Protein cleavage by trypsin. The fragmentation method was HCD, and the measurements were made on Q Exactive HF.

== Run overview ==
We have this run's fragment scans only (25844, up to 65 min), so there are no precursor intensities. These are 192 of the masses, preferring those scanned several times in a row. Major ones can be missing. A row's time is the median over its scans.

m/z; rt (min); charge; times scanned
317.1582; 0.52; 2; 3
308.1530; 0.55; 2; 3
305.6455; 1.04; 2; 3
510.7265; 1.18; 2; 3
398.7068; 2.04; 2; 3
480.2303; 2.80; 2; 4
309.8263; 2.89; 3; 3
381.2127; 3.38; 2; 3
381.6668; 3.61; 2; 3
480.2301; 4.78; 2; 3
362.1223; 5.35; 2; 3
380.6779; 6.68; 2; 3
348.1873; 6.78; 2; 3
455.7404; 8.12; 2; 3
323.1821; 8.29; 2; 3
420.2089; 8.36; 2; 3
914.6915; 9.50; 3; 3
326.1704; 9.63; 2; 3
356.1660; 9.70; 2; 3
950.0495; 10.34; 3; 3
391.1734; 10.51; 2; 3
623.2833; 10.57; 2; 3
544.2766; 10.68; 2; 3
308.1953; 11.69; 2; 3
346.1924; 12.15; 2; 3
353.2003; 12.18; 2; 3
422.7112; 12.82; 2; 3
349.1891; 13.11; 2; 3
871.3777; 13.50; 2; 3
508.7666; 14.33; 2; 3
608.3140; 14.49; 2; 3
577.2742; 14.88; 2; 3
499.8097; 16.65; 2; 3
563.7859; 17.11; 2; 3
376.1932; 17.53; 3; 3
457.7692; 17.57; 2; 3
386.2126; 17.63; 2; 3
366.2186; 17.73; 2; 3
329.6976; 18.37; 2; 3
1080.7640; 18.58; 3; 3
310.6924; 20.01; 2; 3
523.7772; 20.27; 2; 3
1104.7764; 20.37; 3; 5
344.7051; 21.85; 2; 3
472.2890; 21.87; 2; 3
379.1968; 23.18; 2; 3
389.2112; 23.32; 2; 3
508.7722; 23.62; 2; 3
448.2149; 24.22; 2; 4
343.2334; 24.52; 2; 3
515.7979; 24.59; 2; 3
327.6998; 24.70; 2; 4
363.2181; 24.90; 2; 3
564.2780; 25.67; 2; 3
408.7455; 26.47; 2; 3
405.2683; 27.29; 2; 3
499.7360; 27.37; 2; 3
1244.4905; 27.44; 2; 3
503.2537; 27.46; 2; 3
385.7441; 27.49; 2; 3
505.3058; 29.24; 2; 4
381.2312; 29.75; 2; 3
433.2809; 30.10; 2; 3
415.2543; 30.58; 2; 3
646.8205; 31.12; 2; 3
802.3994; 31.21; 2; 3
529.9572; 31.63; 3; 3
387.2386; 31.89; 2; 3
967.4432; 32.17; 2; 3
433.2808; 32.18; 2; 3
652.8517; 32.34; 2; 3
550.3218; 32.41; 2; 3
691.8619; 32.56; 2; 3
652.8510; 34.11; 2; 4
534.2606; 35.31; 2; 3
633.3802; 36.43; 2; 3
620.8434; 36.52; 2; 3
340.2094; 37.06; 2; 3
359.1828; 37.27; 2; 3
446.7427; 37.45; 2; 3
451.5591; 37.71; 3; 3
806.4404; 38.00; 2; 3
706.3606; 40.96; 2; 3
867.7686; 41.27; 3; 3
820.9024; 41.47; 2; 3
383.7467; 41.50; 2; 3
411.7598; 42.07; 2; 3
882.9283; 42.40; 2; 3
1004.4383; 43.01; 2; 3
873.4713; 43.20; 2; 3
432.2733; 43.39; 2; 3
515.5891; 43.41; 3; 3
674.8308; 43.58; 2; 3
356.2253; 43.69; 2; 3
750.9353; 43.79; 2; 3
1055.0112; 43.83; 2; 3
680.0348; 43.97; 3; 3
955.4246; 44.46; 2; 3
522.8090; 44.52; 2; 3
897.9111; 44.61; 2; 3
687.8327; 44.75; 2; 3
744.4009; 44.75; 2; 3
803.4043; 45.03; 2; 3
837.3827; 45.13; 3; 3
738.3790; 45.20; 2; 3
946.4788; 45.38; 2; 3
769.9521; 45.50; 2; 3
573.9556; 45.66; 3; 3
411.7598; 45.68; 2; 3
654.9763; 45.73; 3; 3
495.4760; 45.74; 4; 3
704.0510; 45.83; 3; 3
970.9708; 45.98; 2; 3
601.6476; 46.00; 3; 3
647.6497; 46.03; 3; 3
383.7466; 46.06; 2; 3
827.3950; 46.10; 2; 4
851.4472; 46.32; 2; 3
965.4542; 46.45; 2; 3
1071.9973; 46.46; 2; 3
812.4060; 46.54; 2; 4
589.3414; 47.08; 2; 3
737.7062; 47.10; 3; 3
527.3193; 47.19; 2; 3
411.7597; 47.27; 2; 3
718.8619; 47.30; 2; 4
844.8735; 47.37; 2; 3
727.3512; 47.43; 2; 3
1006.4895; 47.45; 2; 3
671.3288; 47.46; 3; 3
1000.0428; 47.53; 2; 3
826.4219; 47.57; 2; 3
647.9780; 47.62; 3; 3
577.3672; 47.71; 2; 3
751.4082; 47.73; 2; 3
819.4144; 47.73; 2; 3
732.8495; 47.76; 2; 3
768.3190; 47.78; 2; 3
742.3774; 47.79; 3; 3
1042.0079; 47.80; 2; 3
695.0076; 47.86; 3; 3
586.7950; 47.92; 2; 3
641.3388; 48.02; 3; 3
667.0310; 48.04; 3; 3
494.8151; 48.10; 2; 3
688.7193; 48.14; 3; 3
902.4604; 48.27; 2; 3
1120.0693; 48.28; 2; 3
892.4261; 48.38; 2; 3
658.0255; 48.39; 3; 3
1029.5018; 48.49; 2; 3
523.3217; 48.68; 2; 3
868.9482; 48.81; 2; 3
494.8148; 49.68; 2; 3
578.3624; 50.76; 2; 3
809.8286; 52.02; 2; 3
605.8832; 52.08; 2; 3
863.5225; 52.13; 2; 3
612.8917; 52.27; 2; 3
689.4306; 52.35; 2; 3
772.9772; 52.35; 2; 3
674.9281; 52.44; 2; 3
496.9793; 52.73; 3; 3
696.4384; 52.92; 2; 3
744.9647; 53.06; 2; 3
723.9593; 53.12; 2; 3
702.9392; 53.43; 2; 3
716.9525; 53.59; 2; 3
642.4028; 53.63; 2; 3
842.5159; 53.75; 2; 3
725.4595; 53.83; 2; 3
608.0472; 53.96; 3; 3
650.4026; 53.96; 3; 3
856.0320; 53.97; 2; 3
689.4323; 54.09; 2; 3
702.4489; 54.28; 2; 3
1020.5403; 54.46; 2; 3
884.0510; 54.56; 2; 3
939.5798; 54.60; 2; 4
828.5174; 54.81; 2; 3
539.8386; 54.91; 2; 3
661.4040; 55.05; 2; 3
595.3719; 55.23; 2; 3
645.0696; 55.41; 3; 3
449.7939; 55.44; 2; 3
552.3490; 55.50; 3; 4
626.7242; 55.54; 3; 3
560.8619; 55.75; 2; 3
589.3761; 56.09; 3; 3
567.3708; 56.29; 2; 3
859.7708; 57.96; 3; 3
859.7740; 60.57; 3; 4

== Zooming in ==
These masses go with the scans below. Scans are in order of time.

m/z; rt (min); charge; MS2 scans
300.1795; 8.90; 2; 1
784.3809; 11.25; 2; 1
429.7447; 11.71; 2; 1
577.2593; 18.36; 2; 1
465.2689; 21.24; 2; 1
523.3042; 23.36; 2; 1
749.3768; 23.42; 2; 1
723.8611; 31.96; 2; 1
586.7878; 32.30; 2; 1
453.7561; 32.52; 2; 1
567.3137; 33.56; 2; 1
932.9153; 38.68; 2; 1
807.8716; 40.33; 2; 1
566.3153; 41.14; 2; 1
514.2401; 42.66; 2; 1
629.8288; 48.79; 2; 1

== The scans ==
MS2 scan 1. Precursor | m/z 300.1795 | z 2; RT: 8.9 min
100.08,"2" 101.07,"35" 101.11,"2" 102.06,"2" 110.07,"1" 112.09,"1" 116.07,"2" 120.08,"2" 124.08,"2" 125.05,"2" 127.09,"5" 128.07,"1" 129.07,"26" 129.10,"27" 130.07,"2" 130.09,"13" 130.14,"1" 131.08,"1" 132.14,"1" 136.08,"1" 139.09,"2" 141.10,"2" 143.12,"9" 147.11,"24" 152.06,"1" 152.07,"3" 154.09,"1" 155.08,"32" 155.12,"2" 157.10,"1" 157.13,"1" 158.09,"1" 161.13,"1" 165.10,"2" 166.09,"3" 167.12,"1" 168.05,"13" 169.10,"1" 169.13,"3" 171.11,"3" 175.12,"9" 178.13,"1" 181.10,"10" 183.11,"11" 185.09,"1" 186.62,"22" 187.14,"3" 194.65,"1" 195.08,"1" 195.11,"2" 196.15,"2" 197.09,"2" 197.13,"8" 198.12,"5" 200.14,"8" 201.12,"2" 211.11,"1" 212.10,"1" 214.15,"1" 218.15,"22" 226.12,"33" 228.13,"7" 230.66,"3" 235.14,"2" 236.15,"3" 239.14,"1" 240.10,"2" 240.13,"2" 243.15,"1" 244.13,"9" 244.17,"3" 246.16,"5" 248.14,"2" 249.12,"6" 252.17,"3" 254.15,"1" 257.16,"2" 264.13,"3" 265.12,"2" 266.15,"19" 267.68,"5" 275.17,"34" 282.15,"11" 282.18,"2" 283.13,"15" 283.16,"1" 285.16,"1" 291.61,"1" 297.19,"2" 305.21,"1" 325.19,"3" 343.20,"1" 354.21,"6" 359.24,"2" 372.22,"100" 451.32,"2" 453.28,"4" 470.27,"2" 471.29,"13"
Proposed sequence: GAVPGAK, favoured
Identified fragments:
- a2, 101.07
- imm K, 101.11
- int PG-CO, 127.09
- b2, 129.07
- y1-H2O, 129.10
- y1-NH3, 130.09
- int AV-CO, 143.12
- y1, 147.11
- int PG, 155.08
- int VP-CO, 169.13
- int AV, 171.11
- y4²⁺, 186.62
- int VP, 197.13
- a3, 200.14
- y2-NH3, 201.12
- y2, 218.15
- int PGA, 226.12
- b3, 228.13
- y5²⁺, 236.15
- int VPG, 254.15
- y3-H2O, 257.16
- y3, 275.17
- a4, 297.19
- b4, 325.19
- y4-H2O, 354.21
- y4, 372.22
- y5, 471.29

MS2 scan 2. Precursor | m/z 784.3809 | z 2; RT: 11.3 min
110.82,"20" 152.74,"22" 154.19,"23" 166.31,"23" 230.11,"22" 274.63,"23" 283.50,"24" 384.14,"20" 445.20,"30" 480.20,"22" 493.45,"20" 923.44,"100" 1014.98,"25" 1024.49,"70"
Proposed sequence: SQSAAVTPSSTTSSTR, uncertain
Identified fragments:
- int SAA, 230.11
- b5, 445.20
- y9, 923.44
- y10, 1024.49

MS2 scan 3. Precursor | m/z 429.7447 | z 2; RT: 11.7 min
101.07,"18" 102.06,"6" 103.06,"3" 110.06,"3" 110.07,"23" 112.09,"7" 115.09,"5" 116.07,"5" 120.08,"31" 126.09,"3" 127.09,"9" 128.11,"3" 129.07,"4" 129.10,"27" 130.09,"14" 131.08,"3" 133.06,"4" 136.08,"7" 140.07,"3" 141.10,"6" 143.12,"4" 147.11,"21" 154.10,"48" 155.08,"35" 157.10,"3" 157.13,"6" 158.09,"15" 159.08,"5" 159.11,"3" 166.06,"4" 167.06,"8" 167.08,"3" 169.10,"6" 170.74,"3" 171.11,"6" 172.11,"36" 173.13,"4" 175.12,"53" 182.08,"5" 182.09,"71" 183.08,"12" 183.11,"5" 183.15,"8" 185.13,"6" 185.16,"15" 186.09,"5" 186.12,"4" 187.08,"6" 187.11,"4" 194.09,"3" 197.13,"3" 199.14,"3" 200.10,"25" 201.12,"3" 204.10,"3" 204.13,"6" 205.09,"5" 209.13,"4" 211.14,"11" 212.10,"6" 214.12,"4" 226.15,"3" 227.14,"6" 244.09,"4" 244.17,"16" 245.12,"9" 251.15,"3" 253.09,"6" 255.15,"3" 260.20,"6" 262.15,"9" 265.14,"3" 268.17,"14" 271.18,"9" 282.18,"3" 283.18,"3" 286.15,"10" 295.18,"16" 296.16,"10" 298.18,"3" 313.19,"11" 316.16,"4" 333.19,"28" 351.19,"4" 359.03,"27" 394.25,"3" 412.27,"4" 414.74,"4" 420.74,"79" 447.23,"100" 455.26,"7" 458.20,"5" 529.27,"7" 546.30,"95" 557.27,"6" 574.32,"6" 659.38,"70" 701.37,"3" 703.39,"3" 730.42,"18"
Proposed sequence: QAIVNASR, secure
Identified fragments:
- a1, 101.07
- imm R-NH3, 112.09
- int AS-CO, 131.08
- int AI-CO, 157.13
- y1-NH3, 158.09
- int AS, 159.08
- a2, 172.11
- y1, 175.12
- b2-H2O, 182.09
- b2-NH3, 183.08
- int AI, 185.13
- int NA, 186.09
- int VN-CO, 186.12
- b2, 200.10
- int VN, 214.12
- y2-NH3, 245.12
- y2, 262.15
- y5-NH3²⁺, 265.14
- b3-H2O, 295.18
- b3-NH3, 296.16
- b3, 313.19
- y3-NH3, 316.16
- y3, 333.19
- b4-H2O, 394.25
- precursor-H2O²⁺, 420.74
- y4, 447.23
- y5-NH3, 529.27
- y5, 546.30
- y6, 659.38
- y7, 730.42

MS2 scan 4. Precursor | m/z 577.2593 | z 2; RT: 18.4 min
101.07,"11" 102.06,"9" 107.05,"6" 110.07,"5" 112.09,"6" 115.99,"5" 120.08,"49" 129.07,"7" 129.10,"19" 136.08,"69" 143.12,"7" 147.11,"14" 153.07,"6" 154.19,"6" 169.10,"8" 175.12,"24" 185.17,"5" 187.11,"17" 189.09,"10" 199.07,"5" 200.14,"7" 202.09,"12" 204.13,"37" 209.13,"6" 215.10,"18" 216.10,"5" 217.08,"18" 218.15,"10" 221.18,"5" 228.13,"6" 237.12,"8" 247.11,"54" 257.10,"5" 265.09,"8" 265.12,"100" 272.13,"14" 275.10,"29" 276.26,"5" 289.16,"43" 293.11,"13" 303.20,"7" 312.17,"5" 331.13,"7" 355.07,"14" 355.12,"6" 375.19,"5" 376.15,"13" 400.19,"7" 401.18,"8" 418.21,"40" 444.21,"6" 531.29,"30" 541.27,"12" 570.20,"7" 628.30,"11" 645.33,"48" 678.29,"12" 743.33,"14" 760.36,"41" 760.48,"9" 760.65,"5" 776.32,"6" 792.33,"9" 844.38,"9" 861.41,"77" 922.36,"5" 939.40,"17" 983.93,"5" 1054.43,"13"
Proposed sequence: EYTDNLENR, secure
Identified fragments:
- a1, 102.06
- imm R-NH3, 112.09
- imm Y, 136.08
- y1, 175.12
- int TD-CO, 189.09
- int TD-H2O, 199.07
- int NL-CO, 200.14
- int TD, 217.08
- int NL, 228.13
- a2, 265.12
- y2-NH3, 272.13
- b2-H2O, 275.10
- y2, 289.16
- b2, 293.11
- int TDN, 331.13
- b3-H2O, 376.15
- y3-H2O, 400.19
- y3, 418.21
- int TDNL, 444.21
- y4, 531.29
- y5-NH3, 628.30
- y5, 645.33
- y6-NH3, 743.33
- y6, 760.36
- y7-NH3, 844.38
- y7, 861.41

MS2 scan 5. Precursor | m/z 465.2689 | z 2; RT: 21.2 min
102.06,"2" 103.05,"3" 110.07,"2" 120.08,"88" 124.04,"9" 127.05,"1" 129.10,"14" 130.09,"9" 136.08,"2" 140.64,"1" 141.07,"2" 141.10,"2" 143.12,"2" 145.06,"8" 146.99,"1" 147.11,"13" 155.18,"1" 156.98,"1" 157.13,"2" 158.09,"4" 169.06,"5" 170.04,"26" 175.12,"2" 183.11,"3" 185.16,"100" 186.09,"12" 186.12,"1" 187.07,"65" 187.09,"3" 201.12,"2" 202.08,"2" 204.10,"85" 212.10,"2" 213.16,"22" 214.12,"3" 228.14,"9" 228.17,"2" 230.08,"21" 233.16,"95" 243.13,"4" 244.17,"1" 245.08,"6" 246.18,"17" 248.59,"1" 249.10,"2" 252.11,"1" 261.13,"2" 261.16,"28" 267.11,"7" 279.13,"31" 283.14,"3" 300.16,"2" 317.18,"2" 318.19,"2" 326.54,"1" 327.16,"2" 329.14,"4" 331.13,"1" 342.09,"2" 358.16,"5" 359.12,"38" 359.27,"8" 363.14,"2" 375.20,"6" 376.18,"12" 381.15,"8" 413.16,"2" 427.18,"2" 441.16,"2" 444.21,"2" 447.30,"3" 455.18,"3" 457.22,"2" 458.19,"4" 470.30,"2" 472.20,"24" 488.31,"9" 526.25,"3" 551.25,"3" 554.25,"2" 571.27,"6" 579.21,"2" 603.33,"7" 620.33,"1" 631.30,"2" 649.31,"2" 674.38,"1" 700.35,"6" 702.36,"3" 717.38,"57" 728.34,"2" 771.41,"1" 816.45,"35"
Proposed sequence: IVNDELVK, secure
Identified fragments:
- imm E, 102.06
- y1-H2O, 129.10
- y1-NH3, 130.09
- y1, 147.11
- a2, 185.16
- b2, 213.16
- y2-H2O, 228.17
- y2, 246.18
- int VND, 329.14
- int DEL, 358.16
- int NDE, 359.12
- y3, 359.27
- int VNDE, 458.19
- y4-H2O, 470.30
- int NDEL, 472.20
- y4, 488.31
- b5-NH3, 554.25
- b5, 571.27
- y5, 603.33
- y6-NH3, 700.35
- y6, 717.38
- y7, 816.45

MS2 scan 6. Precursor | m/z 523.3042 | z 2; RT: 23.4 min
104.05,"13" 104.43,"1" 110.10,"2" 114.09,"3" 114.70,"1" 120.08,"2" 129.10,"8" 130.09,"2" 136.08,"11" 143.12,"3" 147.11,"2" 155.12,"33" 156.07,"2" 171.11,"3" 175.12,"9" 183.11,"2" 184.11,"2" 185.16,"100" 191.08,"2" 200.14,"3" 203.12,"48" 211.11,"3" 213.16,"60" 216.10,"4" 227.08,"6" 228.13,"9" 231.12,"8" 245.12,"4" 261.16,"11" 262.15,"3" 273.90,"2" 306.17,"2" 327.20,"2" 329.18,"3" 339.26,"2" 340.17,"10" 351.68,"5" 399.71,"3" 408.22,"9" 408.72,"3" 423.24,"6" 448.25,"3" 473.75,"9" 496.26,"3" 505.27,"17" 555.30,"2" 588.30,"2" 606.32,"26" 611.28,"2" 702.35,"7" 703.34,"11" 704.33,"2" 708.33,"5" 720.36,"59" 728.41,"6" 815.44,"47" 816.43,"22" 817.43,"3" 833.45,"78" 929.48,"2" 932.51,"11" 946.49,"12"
Proposed sequence: IVINTGSVSR, secure
Identified fragments:
- y1, 175.12
- a2, 185.16
- int IN-CO, 200.14
- b2, 213.16
- int NT, 216.10
- int IN, 228.13
- y2-NH3, 245.12
- y2, 262.15
- int VIN, 327.20
- int INT, 329.18
- y7-H2O²⁺, 351.68
- y8-H2O²⁺, 408.22
- y4, 448.25
- y5, 505.27
- y6-H2O, 588.30
- y6, 606.32
- y7-H2O, 702.35
- y7-NH3, 703.34
- y7, 720.36
- y8-H2O, 815.44
- y8, 833.45
- y9, 932.51

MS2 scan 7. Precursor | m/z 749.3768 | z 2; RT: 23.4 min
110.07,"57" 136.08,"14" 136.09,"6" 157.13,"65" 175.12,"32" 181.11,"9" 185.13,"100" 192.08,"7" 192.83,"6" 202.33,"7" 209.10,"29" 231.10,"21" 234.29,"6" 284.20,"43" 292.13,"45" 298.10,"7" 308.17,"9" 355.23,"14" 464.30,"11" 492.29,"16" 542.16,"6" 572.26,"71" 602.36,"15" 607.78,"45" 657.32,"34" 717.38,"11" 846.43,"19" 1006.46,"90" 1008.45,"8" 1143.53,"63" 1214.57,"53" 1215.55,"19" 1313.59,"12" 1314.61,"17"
Proposed sequence: AIVAHC(cam)EDNSLIR, secure
Identified fragments:
- imm H, 110.07
- a2, 157.13
- y1, 175.12
- int AH-CO, 181.11
- b2, 185.13
- int AH, 209.10
- b3, 284.20
- int HC(cam), 298.10
- int VAH, 308.17
- b4, 355.23
- a5, 464.30
- b5, 492.29
- y9²⁺, 572.26
- y5, 602.36
- y10²⁺, 607.78
- y11²⁺, 657.32
- y6, 717.38
- y7, 846.43
- y8, 1006.46
- y9, 1143.53
- y10, 1214.57

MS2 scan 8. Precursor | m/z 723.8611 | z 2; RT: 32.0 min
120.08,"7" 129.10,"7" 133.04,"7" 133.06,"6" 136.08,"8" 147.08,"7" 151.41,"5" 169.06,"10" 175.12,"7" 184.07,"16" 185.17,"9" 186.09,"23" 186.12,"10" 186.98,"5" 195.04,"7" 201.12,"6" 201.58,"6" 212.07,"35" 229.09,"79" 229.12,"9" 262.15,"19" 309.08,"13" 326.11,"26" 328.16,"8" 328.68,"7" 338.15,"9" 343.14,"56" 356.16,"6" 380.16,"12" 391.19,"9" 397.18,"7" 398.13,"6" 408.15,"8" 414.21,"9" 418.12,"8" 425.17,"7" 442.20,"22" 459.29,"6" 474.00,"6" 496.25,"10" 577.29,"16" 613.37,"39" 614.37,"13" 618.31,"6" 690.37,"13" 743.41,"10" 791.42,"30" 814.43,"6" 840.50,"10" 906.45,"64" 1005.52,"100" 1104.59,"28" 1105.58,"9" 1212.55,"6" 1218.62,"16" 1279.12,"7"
Proposed sequence: NNNVVDTLSVESR, secure
Identified fragments:
- y1, 175.12
- int LS, 201.12
- b2-NH3, 212.07
- b2, 229.09
- y2, 262.15
- b3-NH3, 326.11
- int NNV, 328.16
- b3, 343.14
- y3, 391.19
- a4, 414.21
- b4-NH3, 425.17
- b4, 442.20
- y5, 577.29
- y6, 690.37
- y7, 791.42
- y8, 906.45
- y9, 1005.52
- y10, 1104.59
- y11, 1218.62

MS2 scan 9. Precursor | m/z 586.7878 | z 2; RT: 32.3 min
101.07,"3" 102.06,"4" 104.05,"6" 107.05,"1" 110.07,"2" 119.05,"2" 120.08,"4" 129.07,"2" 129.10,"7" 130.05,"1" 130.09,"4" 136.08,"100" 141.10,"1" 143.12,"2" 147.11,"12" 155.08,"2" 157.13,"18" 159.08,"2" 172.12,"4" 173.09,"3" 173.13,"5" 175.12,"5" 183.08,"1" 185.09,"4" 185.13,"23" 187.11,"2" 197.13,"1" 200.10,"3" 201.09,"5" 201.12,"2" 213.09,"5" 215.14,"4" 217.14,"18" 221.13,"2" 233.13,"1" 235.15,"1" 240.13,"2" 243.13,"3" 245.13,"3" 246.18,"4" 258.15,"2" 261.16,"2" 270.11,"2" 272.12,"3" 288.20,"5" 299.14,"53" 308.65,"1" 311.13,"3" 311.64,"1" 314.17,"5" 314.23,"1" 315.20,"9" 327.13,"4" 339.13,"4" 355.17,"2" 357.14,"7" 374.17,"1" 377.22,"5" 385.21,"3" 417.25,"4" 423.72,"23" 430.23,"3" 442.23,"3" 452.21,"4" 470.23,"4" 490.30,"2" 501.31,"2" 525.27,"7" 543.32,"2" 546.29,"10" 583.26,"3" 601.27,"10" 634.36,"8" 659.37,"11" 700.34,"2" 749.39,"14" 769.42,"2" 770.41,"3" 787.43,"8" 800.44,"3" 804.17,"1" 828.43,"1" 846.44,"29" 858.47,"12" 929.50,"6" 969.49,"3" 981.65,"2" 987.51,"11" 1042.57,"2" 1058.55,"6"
Proposed sequence: YYPDGSIMVK, secure
Identified fragments:
- imm M, 104.05
- y1-H2O, 129.10
- y1-NH3, 130.09
- imm Y, 136.08
- y1, 147.11
- int SI-CO, 173.13
- int PD-CO, 185.09
- int SI, 201.12
- int PD, 213.09
- int IM-CO, 217.14
- int GSI-H2O, 240.13
- int IM, 245.13
- y2, 246.18
- int GSI, 258.15
- int PDG, 270.11
- a2, 299.14
- b2, 327.13
- int PDGS, 357.14
- y3, 377.22
- y8²⁺, 423.72
- int PDGSI, 470.23
- int PDGSIM, 601.27
- y6, 634.36
- y7, 749.39
- y8-H2O, 828.43
- y8, 846.44

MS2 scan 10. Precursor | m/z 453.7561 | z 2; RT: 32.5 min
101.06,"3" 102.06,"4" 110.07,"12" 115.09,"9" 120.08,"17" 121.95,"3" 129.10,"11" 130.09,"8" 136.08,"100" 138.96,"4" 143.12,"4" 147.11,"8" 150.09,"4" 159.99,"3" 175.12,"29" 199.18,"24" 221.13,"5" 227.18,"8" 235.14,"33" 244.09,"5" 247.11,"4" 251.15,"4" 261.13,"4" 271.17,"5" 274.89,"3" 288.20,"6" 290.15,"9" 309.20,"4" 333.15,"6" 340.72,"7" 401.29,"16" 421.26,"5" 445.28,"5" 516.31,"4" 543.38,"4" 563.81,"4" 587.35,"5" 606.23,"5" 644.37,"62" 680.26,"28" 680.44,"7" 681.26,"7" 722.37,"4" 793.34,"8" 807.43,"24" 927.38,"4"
Proposed sequence: VYGADILR, secure
Identified fragments:
- imm Y, 136.08
- y1, 175.12
- int IL-CO, 199.18
- int IL, 227.18
- a2, 235.14
- int GAD, 244.09
- y2-NH3, 271.17
- y2, 288.20
- y3, 401.29
- y4, 516.31
- y5, 587.35
- y6, 644.37
- y7, 807.43

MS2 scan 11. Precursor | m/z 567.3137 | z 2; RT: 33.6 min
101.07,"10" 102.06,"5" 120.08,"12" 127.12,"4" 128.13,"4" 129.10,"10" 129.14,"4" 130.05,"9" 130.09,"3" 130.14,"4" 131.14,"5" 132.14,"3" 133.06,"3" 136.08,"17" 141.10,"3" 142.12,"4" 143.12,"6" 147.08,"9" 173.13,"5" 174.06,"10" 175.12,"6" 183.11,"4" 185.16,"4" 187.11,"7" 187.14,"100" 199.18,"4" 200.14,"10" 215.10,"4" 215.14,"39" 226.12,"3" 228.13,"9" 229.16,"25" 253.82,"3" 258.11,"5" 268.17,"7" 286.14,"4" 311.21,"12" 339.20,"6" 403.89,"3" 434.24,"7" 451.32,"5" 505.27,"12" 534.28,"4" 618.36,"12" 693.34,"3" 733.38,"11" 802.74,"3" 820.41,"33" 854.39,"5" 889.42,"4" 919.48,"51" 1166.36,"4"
Proposed sequence: TIVSDIAGTTR, secure
Identified fragments:
- y1, 175.12
- int VS, 187.11
- a2, 187.14
- b2, 215.14
- y4, 434.24
- y5, 505.27
- y6, 618.36
- y7, 733.38
- y8, 820.41
- y9, 919.48

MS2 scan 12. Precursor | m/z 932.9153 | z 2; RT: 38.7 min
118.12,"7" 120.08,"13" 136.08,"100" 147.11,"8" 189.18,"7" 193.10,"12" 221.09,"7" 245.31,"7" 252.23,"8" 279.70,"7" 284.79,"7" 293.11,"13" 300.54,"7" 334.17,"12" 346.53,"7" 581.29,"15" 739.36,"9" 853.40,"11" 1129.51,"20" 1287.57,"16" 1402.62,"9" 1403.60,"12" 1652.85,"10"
Proposed sequence: LGYEDGTFENGTSAFEK, secure
Identified fragments:
- imm F, 120.08
- imm Y, 136.08
- y1, 147.11
- int GY-CO, 193.10
- int GY, 221.09
- int YE, 293.11
- b3, 334.17
- y5, 581.29
- y7, 739.36
- y8, 853.40
- y10, 1129.51
- y12, 1287.57
- y13, 1402.62

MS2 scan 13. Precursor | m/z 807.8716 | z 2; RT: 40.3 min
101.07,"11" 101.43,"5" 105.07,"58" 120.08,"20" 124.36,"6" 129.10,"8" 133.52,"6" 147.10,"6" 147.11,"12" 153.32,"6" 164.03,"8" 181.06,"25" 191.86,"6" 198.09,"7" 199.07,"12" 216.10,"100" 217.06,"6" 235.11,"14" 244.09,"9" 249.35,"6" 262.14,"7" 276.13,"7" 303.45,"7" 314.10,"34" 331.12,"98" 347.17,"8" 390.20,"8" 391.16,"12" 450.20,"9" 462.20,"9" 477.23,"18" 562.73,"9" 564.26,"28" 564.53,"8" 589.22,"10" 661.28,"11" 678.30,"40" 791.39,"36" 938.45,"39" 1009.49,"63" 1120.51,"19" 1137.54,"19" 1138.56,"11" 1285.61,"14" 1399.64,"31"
Proposed sequence: SQDFQAFLNSSQDK, secure
Identified fragments:
- imm Q, 101.07
- imm F, 120.08
- y1-H2O, 129.10
- y1, 147.11
- b2-H2O, 198.09
- b2-NH3, 199.07
- b2, 216.10
- int QD, 244.09
- y2, 262.14
- int FQ, 276.13
- b3-NH3, 314.10
- b3, 331.12
- int FQA, 347.17
- y3, 390.20
- int QDF, 391.16
- int DFQA, 462.20
- y4, 477.23
- y5, 564.26
- b5-NH3, 589.22
- y6-NH3, 661.28
- y6, 678.30
- y7, 791.39
- y8, 938.45
- y9, 1009.49
- b10-H2O, 1120.51
- y10, 1137.54
- y12, 1399.64

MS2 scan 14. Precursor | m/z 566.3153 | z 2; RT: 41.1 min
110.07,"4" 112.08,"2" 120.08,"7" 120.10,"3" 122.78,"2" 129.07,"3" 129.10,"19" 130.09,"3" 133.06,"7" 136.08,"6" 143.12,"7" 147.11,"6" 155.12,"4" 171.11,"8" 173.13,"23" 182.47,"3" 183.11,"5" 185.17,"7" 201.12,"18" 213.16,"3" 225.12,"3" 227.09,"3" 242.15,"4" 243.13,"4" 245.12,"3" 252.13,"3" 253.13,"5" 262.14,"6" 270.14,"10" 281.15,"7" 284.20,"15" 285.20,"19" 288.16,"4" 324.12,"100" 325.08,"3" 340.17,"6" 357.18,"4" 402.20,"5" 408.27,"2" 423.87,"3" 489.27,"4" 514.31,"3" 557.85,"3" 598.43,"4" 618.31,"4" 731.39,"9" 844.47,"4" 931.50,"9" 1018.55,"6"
Proposed sequence: LSSLLENLKD, secure
Identified fragments:
- a2, 173.13
- b2-H2O, 183.11
- b2, 201.12
- y2-NH3, 245.12
- y2, 262.14
- b3-H2O, 270.14
- b3, 288.16
- int LEN, 357.18
- y4, 489.27
- y5, 618.31
- y6, 731.39
- y7, 844.47
- y8, 931.50
- y9, 1018.55

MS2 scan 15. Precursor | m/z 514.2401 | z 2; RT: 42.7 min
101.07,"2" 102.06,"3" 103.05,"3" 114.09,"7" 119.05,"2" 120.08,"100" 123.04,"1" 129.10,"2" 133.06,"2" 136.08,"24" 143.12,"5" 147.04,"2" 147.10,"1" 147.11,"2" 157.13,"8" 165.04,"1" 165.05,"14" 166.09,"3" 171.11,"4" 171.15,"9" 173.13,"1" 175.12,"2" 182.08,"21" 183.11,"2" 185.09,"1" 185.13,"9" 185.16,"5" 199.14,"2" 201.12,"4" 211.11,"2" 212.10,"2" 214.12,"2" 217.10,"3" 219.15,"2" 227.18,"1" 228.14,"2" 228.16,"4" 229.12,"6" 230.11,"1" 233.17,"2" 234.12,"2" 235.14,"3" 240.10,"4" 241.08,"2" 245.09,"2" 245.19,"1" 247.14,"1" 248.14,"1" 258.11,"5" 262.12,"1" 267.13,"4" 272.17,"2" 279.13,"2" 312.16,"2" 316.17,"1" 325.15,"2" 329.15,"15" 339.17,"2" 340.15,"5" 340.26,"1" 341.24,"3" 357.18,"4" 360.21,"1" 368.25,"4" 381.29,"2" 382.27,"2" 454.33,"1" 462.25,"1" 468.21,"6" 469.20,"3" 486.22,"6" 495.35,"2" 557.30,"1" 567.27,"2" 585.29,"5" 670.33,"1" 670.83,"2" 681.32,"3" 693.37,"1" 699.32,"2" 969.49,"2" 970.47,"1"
Proposed sequence: QEVEVNFY, secure
Identified fragments:
- a1, 101.07
- imm E, 102.06
- imm F, 120.08
- imm Y, 136.08
- y1, 182.08
- int EV-CO, 201.12
- int EV-H2O, 211.11
- int VN, 214.12
- int EV, 229.12
- a2, 230.11
- int NF-CO, 234.12
- b2-H2O, 240.10
- b2-NH3, 241.08
- b2, 258.11
- int NF, 262.12
- y2, 329.15
- b3-H2O, 339.17
- b3-NH3, 340.15
- b3, 357.18
- b4-H2O, 468.21
- b4-NH3, 469.20
- b4, 486.22
- a5, 557.30
- b5-H2O, 567.27
- b5, 585.29
- b6-H2O, 681.32

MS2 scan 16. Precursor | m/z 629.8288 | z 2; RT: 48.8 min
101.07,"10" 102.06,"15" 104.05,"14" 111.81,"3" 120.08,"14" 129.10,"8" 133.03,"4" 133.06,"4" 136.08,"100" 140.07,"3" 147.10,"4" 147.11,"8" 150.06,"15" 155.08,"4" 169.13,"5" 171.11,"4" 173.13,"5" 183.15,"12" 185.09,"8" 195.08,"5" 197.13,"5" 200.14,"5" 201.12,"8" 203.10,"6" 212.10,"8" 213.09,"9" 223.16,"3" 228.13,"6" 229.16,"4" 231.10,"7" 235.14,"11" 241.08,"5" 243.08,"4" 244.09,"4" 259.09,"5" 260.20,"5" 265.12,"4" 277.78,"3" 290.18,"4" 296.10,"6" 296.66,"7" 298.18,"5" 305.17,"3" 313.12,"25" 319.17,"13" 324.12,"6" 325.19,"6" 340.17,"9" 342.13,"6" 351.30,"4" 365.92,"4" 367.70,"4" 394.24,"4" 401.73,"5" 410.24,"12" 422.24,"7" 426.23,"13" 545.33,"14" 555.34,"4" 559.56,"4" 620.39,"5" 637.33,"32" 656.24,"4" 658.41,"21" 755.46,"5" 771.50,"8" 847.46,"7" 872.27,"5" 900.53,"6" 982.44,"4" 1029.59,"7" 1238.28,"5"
Proposed sequence: TPVQPNPIVYM, secure
Identified fragments:
- imm Q, 101.07
- imm M, 104.05
- imm Y, 136.08
- y1, 150.06
- a2, 171.11
- b3, 298.18
- y2, 313.12
- int PVQ, 325.19
- int PVQP, 422.24
- b4, 426.23
- b6, 637.33

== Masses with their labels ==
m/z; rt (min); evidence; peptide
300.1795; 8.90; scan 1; GAVPGAK (uncertain)
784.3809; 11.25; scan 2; SQSAAVTPSSTTSSTR (uncertain)
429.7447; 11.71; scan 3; QAIVNASR
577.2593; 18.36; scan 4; EYTDNLENR
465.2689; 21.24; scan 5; IVNDELVK
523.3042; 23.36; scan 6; IVINTGSVSR
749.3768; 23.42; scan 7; AIVAHC(cam)EDNSLIR
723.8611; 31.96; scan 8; NNNVVDTLSVESR
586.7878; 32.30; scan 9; YYPDGSIMVK
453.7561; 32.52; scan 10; VYGADILR
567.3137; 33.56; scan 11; TIVSDIAGTTR
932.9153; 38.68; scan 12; LGYEDGTFENGTSAFEK
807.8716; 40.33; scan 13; SQDFQAFLNSSQDK
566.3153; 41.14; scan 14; LSSLLENLKD
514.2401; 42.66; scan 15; QEVEVNFY
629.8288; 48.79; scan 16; TPVQPNPIVYM